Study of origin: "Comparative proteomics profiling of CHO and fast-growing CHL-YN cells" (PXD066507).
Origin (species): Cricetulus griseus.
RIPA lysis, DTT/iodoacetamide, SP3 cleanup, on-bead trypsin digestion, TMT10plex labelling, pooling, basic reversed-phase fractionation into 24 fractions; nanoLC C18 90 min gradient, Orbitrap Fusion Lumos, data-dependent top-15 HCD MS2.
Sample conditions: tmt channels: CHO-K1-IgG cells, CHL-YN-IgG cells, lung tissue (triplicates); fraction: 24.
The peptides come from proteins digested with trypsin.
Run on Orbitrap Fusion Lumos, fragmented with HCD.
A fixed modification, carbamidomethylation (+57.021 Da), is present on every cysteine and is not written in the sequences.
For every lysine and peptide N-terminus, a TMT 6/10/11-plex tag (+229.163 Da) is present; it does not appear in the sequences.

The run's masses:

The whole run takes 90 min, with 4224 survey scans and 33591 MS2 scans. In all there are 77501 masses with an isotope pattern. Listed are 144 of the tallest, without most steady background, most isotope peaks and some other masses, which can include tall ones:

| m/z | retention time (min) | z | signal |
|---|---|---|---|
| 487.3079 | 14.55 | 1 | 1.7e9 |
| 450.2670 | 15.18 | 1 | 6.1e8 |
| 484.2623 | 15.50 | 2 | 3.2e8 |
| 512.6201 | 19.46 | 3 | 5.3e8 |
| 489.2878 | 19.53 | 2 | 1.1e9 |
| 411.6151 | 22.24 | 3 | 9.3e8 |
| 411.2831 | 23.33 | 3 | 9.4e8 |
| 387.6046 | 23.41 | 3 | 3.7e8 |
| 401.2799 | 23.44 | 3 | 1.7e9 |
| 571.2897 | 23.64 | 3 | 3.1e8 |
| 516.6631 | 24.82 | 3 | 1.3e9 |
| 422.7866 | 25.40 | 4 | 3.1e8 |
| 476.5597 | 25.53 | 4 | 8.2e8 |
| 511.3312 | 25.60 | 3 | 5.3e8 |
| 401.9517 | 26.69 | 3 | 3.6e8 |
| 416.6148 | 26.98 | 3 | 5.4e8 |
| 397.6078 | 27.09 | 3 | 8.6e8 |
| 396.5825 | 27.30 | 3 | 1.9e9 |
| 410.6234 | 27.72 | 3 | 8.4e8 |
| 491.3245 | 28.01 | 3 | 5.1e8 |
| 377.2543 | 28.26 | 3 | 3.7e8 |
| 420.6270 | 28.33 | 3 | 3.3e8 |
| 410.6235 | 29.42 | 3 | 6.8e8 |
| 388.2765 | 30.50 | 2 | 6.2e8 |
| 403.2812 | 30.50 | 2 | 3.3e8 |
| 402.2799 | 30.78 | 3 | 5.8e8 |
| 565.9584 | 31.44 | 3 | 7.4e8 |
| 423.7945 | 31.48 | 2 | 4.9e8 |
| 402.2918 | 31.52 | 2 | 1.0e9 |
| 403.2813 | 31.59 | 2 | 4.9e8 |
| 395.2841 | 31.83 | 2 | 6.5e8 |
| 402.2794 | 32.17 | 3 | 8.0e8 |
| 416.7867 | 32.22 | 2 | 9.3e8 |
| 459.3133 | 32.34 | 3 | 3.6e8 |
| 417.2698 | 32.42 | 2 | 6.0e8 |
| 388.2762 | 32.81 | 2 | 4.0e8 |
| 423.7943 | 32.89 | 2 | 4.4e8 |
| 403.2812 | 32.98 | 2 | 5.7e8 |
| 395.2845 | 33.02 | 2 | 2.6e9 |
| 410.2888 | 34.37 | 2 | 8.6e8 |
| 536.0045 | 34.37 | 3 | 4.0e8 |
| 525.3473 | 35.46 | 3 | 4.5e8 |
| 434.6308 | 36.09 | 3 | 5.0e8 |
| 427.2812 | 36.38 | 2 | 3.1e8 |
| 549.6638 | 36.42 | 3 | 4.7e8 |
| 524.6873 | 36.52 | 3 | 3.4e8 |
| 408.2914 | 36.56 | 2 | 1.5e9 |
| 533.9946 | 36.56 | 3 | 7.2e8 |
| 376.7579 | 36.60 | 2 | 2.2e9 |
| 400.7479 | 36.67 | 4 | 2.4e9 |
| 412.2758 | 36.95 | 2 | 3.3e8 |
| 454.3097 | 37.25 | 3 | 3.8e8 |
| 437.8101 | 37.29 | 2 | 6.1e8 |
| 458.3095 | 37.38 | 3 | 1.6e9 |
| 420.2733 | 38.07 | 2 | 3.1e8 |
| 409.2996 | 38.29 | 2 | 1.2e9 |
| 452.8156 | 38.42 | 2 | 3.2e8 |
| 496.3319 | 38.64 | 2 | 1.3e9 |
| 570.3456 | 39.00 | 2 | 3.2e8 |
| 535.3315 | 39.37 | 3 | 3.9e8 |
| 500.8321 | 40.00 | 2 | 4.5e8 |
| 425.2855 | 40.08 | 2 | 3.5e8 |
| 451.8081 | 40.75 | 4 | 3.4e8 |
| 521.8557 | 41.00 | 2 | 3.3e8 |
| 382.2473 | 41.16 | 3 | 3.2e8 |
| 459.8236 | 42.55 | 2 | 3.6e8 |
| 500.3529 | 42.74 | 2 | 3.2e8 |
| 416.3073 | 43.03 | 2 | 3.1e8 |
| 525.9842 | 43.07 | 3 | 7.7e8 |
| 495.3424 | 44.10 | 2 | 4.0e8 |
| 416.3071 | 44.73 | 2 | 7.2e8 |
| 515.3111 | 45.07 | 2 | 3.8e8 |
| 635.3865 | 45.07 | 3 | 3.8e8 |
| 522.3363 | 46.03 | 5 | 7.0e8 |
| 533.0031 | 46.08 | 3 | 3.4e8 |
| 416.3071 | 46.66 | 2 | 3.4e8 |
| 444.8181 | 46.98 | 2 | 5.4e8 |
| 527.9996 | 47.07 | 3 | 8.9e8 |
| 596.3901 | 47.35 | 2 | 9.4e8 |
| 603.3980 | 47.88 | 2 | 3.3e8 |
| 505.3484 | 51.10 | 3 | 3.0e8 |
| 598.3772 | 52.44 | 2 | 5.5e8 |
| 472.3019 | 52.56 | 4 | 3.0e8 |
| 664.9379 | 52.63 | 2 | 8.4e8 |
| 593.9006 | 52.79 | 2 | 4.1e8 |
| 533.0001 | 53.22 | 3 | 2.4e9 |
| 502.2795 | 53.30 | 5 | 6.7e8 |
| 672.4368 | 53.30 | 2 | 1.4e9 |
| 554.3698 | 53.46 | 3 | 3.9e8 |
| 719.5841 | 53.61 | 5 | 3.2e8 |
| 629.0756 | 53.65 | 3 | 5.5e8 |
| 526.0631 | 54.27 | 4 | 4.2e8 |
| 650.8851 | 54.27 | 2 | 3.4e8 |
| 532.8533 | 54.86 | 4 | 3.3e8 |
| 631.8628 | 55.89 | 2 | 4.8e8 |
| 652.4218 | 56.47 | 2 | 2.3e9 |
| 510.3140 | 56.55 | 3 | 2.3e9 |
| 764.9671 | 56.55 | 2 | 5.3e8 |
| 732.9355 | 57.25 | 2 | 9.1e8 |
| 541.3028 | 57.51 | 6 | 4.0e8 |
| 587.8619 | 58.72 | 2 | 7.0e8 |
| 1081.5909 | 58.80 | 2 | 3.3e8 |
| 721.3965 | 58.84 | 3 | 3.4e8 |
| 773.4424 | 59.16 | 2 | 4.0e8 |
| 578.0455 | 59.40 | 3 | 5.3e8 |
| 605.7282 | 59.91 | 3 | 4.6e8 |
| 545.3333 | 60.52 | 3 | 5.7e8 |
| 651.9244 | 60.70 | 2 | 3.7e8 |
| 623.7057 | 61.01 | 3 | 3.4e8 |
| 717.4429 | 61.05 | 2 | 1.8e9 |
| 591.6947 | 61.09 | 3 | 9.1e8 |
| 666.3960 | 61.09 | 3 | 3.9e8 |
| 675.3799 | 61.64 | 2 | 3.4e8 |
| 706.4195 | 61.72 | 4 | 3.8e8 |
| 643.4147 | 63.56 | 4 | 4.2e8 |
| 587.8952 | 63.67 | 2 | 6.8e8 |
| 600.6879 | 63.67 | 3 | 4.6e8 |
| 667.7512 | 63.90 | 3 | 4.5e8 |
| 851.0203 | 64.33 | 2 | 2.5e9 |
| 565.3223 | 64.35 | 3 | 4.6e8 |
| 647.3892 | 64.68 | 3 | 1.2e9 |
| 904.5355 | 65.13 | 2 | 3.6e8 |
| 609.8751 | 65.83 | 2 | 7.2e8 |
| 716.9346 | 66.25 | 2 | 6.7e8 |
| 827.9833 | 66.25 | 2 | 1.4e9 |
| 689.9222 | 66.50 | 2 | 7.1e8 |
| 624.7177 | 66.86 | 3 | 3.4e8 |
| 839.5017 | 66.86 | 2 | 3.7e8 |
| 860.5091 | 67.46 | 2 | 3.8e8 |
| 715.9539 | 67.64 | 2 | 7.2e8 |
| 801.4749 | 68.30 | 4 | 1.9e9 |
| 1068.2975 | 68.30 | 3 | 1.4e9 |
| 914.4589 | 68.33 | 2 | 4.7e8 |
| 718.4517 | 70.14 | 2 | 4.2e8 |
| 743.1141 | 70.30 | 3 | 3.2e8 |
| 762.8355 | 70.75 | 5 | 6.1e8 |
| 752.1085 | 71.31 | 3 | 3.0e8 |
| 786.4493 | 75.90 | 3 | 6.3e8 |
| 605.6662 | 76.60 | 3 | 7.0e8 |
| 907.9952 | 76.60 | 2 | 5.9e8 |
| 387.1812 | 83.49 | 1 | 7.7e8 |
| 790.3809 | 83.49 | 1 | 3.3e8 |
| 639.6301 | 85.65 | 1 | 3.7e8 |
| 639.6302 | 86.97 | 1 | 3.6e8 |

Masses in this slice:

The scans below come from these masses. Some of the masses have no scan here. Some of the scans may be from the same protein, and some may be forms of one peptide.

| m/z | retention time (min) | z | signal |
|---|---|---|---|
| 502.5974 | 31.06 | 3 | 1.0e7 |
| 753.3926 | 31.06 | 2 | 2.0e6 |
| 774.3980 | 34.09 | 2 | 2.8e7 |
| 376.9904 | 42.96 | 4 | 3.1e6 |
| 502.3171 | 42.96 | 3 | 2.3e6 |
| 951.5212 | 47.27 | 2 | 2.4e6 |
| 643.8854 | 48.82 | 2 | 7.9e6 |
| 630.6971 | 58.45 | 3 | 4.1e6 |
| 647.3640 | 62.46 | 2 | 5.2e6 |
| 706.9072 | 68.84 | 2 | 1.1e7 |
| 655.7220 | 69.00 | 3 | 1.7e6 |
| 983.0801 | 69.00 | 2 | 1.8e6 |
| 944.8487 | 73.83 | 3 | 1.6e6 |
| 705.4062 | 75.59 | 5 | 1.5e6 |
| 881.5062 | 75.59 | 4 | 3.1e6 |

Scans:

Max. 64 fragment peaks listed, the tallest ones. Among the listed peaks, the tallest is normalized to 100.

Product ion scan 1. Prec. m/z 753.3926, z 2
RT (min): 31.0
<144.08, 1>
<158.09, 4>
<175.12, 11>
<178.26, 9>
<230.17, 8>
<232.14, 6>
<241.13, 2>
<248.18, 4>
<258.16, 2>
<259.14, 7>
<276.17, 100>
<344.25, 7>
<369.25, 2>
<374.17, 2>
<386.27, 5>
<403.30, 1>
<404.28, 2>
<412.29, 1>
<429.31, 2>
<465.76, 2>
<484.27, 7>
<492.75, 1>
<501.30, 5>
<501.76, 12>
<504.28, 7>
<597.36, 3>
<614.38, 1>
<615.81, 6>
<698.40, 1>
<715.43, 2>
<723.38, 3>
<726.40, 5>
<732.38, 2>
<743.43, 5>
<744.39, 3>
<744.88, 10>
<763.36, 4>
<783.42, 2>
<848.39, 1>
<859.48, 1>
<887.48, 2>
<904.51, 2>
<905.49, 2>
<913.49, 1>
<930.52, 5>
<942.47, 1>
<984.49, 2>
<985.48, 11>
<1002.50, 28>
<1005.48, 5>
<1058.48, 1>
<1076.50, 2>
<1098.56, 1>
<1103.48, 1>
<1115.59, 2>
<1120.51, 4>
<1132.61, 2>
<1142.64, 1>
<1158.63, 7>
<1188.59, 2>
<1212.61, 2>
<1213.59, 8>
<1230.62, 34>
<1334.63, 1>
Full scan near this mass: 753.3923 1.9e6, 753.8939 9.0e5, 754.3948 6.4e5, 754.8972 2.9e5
Best hit: RDLEGSDIDTR (99%)
Ion assignments:
158.09 → y1-17
175.12 → y1
230.17 → intact tag
258.16 → y2-18
259.14 → y2-17
276.17 → y2
374.17 → y3-17
386.27 → b1
484.27 → b2-17
492.75 → b7-18^2
501.30 → b2
501.76 → b7^2
504.28 → y4
597.36 → b3-17
614.38 → b3
615.81 → b9^2
715.43 → a4
726.40 → b4-17
743.43 → b4
744.39 → parent-18^2
744.88 → parent-17^2
763.36 → y7
783.42 → b5-17
859.48 → a6
887.48 → b6
984.49 → b7-18
985.48 → b7-17
1002.50 → b7
1005.48 → y9
1098.56 → b8-17
1103.48 → y10-17
1115.59 → b8
1120.51 → y10
1212.61 → b9-18
1213.59 → b9-17
1230.62 → b9

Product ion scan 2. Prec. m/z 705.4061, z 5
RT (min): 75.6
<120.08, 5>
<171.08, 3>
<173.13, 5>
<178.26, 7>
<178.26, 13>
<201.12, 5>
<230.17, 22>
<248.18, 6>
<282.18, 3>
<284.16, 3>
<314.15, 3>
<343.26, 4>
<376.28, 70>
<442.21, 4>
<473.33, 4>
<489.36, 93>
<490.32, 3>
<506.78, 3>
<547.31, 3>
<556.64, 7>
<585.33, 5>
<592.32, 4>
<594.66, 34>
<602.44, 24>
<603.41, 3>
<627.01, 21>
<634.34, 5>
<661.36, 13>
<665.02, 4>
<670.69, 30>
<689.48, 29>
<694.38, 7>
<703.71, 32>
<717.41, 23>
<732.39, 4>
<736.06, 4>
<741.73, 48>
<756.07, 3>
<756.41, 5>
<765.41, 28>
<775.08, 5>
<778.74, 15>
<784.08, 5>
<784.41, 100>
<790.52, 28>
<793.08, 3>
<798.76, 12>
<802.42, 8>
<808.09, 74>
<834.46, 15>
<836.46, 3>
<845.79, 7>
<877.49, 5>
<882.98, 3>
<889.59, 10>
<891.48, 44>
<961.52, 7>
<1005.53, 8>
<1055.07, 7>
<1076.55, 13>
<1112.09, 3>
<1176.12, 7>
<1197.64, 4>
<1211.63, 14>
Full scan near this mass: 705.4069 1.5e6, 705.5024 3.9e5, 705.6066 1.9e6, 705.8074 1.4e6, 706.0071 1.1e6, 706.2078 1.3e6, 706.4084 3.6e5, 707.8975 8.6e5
Best hit: LFLNEDDKPHNPMVNAGAIVVTSLIK (99%)
Ion assignments:
120.08 → imm(F)
173.13 → int(VT-28)
201.12 → int(VT)
230.17 → intact tag
314.15 → int(NAGA)
343.26 → b1
376.28 → y1
442.21 → int(NPMV)
489.36 → y2
490.32 → b2
556.64 → b10^3
594.66 → b11^3
602.44 → y3
603.41 → b3
627.01 → b12^3
670.69 → b13^3
689.48 → y4
703.71 → b14^3
717.41 → b8^2
741.73 → b15^3
765.41 → b16^3
784.41 → b17^3
790.52 → y5
808.09 → b18^3
834.46 → b10^2
845.79 → b19^3
882.98 → b11-17^2
889.59 → y6
891.48 → b11^2
961.52 → b6
1005.53 → b13^2
1055.07 → b14^2
1076.55 → b7
1112.09 → b15^2
1176.12 → b17^2
1211.63 → b18^2

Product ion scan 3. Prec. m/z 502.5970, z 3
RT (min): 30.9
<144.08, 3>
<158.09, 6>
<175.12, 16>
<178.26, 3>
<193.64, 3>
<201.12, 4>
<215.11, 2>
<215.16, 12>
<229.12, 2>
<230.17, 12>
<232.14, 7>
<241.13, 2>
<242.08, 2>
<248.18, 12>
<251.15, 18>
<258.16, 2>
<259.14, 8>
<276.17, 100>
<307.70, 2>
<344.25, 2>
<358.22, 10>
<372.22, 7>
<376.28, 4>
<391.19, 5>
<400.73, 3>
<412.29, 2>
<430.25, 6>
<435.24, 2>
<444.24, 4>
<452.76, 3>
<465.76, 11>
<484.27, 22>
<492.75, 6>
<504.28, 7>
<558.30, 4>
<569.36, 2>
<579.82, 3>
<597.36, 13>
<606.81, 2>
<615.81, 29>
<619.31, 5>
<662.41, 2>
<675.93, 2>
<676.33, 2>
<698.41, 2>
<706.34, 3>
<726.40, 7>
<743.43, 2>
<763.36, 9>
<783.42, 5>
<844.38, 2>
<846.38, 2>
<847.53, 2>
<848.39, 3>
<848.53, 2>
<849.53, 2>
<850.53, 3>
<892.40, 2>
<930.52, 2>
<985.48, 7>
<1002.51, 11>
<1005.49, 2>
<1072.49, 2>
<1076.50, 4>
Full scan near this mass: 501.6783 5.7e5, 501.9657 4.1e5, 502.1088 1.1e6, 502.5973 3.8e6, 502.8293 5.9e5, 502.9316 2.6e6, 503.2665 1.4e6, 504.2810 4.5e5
The same neutral mass as scan 1, in a different charge state and at about the same time. The peaks in common include scan 1's b4, b7, b9^2, y1, y2, y4, y7 and y9.
Best hit: RDLEGSDIDTR (99%)
Ion assignments:
158.09 → y1-17
175.12 → y1
193.64 → b1^2
201.12 → int(DL-28)
229.12 → int(DL)
230.17 → intact tag
251.15 → b2^2
258.16 → y2-18
259.14 → y2-17
276.17 → y2
307.70 → b3^2
372.22 → b4^2
391.19 → y3
400.73 → b5^2
435.24 → b6-18^2
444.24 → b6^2
484.27 → b2-17
492.75 → b7-18^2
504.28 → y4
558.30 → b8^2
597.36 → b3-17
606.81 → b9-18^2
615.81 → b9^2
619.31 → y5
706.34 → y6
726.40 → b4-17
743.43 → b4
763.36 → y7
783.42 → b5-17
892.40 → y8
985.48 → b7-17
1002.51 → b7
1005.49 → y9

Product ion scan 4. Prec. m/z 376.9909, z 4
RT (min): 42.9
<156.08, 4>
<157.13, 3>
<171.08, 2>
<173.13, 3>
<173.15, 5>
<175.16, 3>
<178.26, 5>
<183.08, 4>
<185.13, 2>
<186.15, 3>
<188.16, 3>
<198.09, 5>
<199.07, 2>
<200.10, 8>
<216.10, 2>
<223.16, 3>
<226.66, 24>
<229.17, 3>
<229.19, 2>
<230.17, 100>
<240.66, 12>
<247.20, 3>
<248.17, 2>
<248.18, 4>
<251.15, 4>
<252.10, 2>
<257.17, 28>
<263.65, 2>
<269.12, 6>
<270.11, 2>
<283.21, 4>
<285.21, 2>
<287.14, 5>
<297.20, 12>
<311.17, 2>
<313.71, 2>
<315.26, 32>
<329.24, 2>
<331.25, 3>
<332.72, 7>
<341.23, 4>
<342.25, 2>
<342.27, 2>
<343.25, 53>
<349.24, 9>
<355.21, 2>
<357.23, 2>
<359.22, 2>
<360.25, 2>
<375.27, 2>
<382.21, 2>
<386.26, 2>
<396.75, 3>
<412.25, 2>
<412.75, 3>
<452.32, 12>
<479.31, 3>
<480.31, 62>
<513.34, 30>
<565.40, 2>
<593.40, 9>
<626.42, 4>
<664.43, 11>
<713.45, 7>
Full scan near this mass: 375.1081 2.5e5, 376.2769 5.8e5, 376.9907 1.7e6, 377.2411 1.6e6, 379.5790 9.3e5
Best hit: IHLAQSLHK (99%)
Ion assignments:
157.13 → int(LA-28)
185.13 → int(LA)
198.09 → int(QS-18)
200.10 → int(AQ)
216.10 → int(QS)
223.16 → int(HL-28)
230.17 → intact tag
240.66 → b2^2
251.15 → int(HL)
257.17 → y2^2
269.12 → int(AQS-18)
287.14 → int(AQS)
297.20 → b3^2
313.71 → y3^2
315.26 → a1
332.72 → b4^2
343.25 → b1
357.23 → y4^2
396.75 → b5^2
412.25 → y5-18^2
412.75 → y5-17^2
452.32 → a2
480.31 → b2
513.34 → y2
565.40 → a3
593.40 → b3
626.42 → y3
664.43 → b4
713.45 → y4

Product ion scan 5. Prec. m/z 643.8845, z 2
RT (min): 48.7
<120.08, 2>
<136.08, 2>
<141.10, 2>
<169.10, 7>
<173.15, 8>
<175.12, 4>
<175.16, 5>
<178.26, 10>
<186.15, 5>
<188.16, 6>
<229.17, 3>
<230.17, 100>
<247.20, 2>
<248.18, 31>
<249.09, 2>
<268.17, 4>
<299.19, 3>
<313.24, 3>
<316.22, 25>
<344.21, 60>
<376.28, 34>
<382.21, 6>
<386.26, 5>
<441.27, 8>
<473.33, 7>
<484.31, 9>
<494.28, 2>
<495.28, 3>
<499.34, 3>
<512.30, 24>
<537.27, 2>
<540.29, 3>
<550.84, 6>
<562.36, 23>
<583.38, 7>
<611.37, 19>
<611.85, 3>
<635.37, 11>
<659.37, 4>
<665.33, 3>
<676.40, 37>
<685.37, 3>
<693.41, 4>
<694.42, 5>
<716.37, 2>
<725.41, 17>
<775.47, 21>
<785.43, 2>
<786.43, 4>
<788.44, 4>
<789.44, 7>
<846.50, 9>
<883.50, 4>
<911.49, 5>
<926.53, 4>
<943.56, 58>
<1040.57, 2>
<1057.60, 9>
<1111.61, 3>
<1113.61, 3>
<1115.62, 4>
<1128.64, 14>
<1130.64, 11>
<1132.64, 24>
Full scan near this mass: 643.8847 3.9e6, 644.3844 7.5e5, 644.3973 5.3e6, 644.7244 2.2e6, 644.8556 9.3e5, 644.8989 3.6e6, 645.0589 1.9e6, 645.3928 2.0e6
Best hit: NPAVNWK (99%)
Ion assignments:
141.10 → int(PA-28)
169.10 → int(PA)
230.17 → intact tag
268.17 → int(PAV)
316.22 → a1
344.21 → b1
376.28 → y1
382.21 → int(PAVN)
441.27 → b2
484.31 → a3
495.28 → b3-17
512.30 → b3
562.36 → y2
583.38 → a4
611.37 → b4
635.37 → parent-17^2
659.37 → y3-17
676.40 → y3
725.41 → b5
775.47 → y4
846.50 → y5
883.50 → a6
911.49 → b6
926.53 → y6-17
943.56 → y6

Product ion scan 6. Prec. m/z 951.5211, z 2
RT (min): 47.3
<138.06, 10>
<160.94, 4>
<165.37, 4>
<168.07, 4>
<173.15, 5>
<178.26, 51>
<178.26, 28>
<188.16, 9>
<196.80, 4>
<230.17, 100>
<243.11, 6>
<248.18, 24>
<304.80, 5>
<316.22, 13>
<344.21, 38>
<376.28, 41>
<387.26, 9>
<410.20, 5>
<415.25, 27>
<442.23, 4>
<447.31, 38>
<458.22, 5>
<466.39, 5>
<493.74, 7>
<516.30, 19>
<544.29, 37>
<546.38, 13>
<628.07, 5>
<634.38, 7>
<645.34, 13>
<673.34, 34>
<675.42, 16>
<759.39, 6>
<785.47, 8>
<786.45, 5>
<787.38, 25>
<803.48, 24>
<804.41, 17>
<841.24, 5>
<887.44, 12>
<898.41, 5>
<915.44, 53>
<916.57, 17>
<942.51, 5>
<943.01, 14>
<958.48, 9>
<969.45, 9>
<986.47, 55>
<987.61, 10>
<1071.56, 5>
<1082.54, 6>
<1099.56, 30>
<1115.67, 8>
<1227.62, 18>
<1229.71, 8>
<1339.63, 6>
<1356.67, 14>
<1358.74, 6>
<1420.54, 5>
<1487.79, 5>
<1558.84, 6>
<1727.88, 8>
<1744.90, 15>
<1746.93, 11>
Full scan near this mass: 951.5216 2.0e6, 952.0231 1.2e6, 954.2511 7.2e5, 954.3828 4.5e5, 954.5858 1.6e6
Best hit: NAEENQAIQEVAK (99%)
Ion assignments:
230.17 → intact tag
243.11 → int(NQ)
316.22 → a1
344.21 → b1
376.28 → y1
387.26 → a2
415.25 → b2
442.23 → int(AIQE)
447.31 → y2
516.30 → a3
544.29 → b3
546.38 → y3
645.34 → a4
673.34 → b4
675.42 → y4
759.39 → a5
785.47 → y5-18
786.45 → y5-17
787.38 → b5
803.48 → y5
887.44 → a6
898.41 → b6-17
915.44 → b6
916.57 → y6
943.01 → parent-17^2
958.48 → a7
969.45 → b7-17
986.47 → b7
987.61 → y7
1071.56 → a8
1082.54 → b8-17
1099.56 → b8
1115.67 → y8
1227.62 → b9
1229.71 → y9
1339.63 → b10-17
1356.67 → b10
1358.74 → y10
1487.79 → y11
1558.84 → y12

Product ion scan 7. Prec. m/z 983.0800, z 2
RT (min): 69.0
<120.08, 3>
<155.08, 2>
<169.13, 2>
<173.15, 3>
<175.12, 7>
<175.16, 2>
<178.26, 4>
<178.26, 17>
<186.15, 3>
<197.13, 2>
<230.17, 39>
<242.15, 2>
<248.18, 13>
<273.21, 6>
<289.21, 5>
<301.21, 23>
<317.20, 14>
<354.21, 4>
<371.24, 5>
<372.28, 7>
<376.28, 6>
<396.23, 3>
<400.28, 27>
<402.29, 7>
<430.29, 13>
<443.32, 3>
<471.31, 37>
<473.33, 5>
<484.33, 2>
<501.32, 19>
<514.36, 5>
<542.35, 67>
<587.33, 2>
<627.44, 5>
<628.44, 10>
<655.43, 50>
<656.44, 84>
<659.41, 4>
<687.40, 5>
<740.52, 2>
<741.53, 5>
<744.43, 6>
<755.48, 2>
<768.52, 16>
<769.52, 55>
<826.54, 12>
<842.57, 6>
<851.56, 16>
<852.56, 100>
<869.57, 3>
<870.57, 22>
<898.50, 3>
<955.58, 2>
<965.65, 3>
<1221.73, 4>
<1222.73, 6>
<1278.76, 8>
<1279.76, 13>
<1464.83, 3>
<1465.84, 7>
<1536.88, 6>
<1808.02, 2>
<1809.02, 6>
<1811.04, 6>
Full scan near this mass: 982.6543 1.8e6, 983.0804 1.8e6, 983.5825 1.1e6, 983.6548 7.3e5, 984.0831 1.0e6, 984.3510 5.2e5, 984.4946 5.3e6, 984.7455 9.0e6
Best hit: SLAWGPGLQATAVLPVR (90%)
Ion assignments:
175.12 → y1
230.17 → intact tag
289.21 → a1
317.20 → b1
354.21 → y3-17
371.24 → y3
402.29 → a2
430.29 → b2
473.33 → a3
484.33 → y4
501.32 → b3
659.41 → a4
687.40 → b4
744.43 → b5
755.48 → y7
898.50 → b7
1221.73 → y12
1278.76 → y13
1464.83 → y14

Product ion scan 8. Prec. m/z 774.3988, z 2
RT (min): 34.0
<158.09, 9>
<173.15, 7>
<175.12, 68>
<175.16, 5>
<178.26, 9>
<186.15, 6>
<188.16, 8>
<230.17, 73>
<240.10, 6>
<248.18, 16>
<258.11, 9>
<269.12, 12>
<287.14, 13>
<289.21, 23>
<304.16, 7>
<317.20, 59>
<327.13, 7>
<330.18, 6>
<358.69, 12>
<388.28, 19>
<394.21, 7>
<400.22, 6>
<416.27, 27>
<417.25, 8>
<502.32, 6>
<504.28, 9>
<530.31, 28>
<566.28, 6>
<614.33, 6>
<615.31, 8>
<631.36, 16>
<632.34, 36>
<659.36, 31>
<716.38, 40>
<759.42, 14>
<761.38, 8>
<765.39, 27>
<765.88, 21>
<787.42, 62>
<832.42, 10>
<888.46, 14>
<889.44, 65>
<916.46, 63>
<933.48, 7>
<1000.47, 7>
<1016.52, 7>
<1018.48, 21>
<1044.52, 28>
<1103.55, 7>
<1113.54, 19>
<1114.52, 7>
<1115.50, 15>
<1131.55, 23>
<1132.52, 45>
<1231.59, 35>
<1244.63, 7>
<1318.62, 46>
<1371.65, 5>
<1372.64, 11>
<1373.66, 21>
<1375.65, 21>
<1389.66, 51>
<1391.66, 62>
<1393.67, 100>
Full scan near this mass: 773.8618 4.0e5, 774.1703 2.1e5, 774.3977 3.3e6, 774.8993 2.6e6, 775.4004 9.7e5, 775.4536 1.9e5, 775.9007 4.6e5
Best hit: SVNEGAEQSLER (99%)
Ion assignments:
158.09 → y1-17
175.12 → y1
230.17 → intact tag
240.10 → int(EQ-18)
258.11 → int(EQ)
287.14 → y2-17
289.21 → a1
304.16 → y2
317.20 → b1
388.28 → a2
400.22 → y3-17
416.27 → b2
417.25 → y3
502.32 → a3
504.28 → y4
530.31 → b3
614.33 → y5-18
615.31 → y5-17
631.36 → a4
632.34 → y5
659.36 → b4
716.38 → b5
759.42 → a6
761.38 → y6
765.39 → parent-18^2
765.88 → parent-17^2
787.42 → b6
832.42 → y7
888.46 → a7
889.44 → y8
916.46 → b7
1000.47 → y9-18
1016.52 → a8
1018.48 → y9
1044.52 → b8
1103.55 → a9
1113.54 → b9-18
1114.52 → b9-17
1115.50 → y10-17
1131.55 → b9
1132.52 → y10
1231.59 → y11
1244.63 → b10

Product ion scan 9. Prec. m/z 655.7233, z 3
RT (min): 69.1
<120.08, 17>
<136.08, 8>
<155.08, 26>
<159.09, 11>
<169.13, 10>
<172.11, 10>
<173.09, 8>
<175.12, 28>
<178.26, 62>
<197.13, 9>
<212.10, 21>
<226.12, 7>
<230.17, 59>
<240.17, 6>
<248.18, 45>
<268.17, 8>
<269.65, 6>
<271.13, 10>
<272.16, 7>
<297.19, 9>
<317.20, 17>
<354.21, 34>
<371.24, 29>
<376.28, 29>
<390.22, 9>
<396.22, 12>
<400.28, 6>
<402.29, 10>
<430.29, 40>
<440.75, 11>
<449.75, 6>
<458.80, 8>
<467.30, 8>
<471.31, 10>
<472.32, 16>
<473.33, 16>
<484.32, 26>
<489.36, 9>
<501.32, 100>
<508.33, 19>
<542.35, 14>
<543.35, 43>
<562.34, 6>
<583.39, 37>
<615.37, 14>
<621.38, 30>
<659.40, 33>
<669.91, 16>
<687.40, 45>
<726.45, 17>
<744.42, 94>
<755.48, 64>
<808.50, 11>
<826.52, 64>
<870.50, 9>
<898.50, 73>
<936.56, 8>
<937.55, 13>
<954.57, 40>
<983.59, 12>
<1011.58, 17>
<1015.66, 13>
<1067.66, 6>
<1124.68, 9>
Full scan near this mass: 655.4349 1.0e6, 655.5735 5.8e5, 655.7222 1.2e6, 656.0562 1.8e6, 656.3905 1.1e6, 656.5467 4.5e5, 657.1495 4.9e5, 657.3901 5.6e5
The same neutral mass as scan 7, at another charge and at about the same time. Shared peaks include that scan's b3, b4, b5, b7, y1, y3, y4 and y7.
Best hit: SLAWGPGLQATAVLPVR (99%)
Ion assignments:
155.08 → int(GP)
159.09 → imm(W)
169.13 → int(PV-28)
173.09 → int(AT)
175.12 → y1
197.13 → int(PV)
212.10 → int(GPG)
230.17 → intact tag
268.17 → int(PGL)
272.16 → int(TAV)
317.20 → b1
354.21 → y3-17
371.24 → y3
396.22 → int(PGLQ)
402.29 → a2
430.29 → b2
467.30 → y4-17
473.33 → a3
484.32 → y4
501.32 → b3
583.39 → y5
687.40 → b4
744.42 → b5
755.48 → y7
808.50 → y8-18
826.52 → y8
870.50 → a7
898.50 → b7
936.56 → y9-18
937.55 → y9-17
954.57 → y9
983.59 → a8
1011.58 → b8
1067.66 → y10
1124.68 → y11

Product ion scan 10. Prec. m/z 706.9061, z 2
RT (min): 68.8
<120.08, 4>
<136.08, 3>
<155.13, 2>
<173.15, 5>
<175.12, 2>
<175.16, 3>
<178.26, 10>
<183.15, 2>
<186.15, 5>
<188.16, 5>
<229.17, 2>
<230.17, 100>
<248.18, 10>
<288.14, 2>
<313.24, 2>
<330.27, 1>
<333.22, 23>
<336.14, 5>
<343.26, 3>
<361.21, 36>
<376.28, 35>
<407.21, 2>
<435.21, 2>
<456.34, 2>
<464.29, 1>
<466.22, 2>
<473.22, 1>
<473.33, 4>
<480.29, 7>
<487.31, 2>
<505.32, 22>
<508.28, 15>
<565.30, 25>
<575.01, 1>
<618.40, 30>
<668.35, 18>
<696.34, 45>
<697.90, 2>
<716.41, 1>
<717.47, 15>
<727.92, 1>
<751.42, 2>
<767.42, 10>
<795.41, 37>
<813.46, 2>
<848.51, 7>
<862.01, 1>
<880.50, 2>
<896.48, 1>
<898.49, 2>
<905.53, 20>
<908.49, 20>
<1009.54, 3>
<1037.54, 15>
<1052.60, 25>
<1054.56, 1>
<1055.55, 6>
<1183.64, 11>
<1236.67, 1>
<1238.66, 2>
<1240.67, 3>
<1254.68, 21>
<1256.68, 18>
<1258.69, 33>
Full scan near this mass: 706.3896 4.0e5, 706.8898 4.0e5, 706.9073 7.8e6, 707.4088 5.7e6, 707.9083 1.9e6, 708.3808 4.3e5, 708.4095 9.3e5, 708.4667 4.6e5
Best hit: MFGMVLEK (99%)
Ion assignments:
120.08 → imm(F)
230.17 → intact tag
288.14 → int(GMV)
333.22 → a1
336.14 → int(FGM)
361.21 → b1
376.28 → y1
435.21 → int(FGMV)
480.29 → a2
487.31 → y2-18
505.32 → y2
508.28 → b2
565.30 → b3
618.40 → y3
668.35 → a4
696.34 → b4
697.90 → parent-18^2
717.47 → y4
767.42 → a5
795.41 → b5
848.51 → y5
880.50 → a6
905.53 → y6
908.49 → b6
1009.54 → a7
1037.54 → b7
1052.60 → y7

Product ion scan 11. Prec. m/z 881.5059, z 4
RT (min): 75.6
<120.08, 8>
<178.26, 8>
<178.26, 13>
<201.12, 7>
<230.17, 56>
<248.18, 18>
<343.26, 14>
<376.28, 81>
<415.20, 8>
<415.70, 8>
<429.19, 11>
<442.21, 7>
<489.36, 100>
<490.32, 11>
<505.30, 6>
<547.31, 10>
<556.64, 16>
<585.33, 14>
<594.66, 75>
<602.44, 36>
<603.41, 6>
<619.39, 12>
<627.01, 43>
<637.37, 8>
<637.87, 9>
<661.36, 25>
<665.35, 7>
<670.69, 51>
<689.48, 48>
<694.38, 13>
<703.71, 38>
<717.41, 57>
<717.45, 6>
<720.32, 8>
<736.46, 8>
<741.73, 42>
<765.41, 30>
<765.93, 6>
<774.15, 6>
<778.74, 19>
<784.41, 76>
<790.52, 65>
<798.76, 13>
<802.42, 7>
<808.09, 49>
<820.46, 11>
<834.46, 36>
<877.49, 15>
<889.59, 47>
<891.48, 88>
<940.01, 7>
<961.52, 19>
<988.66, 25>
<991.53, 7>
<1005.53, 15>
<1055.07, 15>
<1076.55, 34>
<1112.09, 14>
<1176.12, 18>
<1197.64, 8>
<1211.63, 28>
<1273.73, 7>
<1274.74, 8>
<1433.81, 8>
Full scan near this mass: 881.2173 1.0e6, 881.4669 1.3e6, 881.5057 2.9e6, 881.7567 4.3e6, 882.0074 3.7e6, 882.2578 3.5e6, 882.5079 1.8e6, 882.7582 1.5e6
Same neutral mass as scan 2, in a different charge state and at about the same time. The peaks in common include scan 2's b18^2, b18^3, y1, y2, y3, y4, y5 and y6.
Best hit: LFLNEDDKPHNPMVNAGAIVVTSLIK (99%)
Ion assignments:
120.08 → imm(F)
201.12 → int(VT)
230.17 → intact tag
343.26 → b1
376.28 → y1
442.21 → int(NPMV)
489.36 → y2
490.32 → b2
556.64 → b10^3
594.66 → b11^3
602.44 → y3
603.41 → b3
627.01 → b12^3
670.69 → b13^3
689.48 → y4
703.71 → b14^3
717.41 → b8^2
717.45 → b4
741.73 → b15^3
765.41 → b16^3
765.93 → b9^2
784.41 → b17^3
790.52 → y5
808.09 → b18^3
834.46 → b10^2
889.59 → y6
891.48 → b11^2
940.01 → b12^2
961.52 → b6
988.66 → y7
1005.53 → b13^2
1055.07 → b14^2
1076.55 → b7
1112.09 → b15^2
1176.12 → b17^2
1211.63 → b18^2
1433.81 → b8

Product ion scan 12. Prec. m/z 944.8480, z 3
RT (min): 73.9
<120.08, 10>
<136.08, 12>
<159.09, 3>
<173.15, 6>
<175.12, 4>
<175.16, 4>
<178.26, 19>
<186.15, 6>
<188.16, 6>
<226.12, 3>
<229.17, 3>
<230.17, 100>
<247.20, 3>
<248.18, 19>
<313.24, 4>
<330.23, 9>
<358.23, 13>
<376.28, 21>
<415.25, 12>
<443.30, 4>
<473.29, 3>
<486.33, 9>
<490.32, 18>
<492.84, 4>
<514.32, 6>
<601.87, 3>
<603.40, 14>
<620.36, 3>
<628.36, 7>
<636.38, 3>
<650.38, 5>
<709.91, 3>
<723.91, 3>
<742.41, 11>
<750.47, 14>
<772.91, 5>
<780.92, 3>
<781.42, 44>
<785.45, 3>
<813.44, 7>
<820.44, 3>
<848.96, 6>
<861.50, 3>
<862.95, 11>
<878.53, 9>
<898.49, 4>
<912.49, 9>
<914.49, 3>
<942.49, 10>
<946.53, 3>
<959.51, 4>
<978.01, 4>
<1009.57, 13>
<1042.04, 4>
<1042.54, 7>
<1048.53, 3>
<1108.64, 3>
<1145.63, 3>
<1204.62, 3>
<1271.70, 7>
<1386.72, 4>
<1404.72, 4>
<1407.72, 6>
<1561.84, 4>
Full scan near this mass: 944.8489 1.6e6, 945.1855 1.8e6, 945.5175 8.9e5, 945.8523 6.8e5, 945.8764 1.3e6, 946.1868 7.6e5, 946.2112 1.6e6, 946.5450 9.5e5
Best hit: QGVNNAEKFDYVMQFLNK (99%)
Ion assignments:
120.08 → imm(F)
136.08 → imm(Y)
230.17 → intact tag
330.23 → a1
358.23 → b1
376.28 → y1
415.25 → b2
473.29 → y2-17
486.33 → a3
490.32 → y2
514.32 → b3
603.40 → y3
620.36 → int(KFD)
628.36 → b4
650.38 → b8^2
723.91 → b9^2
742.41 → b5
750.47 → y4
772.91 → b10-17^2
781.42 → b10^2
785.45 → a6
813.44 → b6
861.50 → y5-17
862.95 → b11^2
878.53 → y5
912.49 → b12^2
914.49 → a7
942.49 → b7
978.01 → b13^2
1009.57 → y6
1042.04 → b14^2
1042.54 → b14^2 13C
1108.64 → y7
1271.70 → y8
1386.72 → y9
1561.84 → b10

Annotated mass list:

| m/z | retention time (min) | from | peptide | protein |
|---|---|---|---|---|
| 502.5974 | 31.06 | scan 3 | RDLEGSDIDTR | Cse1l |
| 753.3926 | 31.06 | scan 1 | RDLEGSDIDTR | Cse1l |
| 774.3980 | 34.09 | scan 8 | SVNEGAEQSLER | Lrrfip1 |
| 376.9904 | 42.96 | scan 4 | IHLAQSLHK | Cse1l |
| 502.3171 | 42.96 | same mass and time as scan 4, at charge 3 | IHLAQSLHK | Cse1l |
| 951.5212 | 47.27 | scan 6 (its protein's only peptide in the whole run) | NAEENQAIQEVAK | Mannan-binding protein (A0A8C2ME15) (rests on one peptide) |
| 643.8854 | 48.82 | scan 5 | NPAVNWK | Cse1l |
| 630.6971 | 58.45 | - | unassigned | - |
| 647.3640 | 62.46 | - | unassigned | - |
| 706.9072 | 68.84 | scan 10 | MFGMVLEK | Cse1l |
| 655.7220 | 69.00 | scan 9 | SLAWGPGLQATAVLPVR | Poglut3 |
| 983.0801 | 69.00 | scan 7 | SLAWGPGLQATAVLPVR | Poglut3 |
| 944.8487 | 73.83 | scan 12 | QGVNNAEKFDYVMQFLNK | glutaminase (A0A8C2M5D0) |
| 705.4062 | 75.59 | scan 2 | LFLNEDDKPHNPMVNAGAIVVTSLIK | glutaminase (A0A8C2M5D0) |
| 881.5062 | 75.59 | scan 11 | LFLNEDDKPHNPMVNAGAIVVTSLIK | glutaminase (A0A8C2M5D0) |

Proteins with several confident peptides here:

- Scans 1, 3, 4, 5 and 10: 4 peptides of Exportin-2 (Cse1l, G3HES3). These scans cover residues 372-382, 419-425, 817-824 and 926-934 of its 971 residues.
- Scans 2, 11 and 12: 2 peptides of glutaminase (A0A8C2M5D0). These scans cover residues 323-366 of its 588 residues.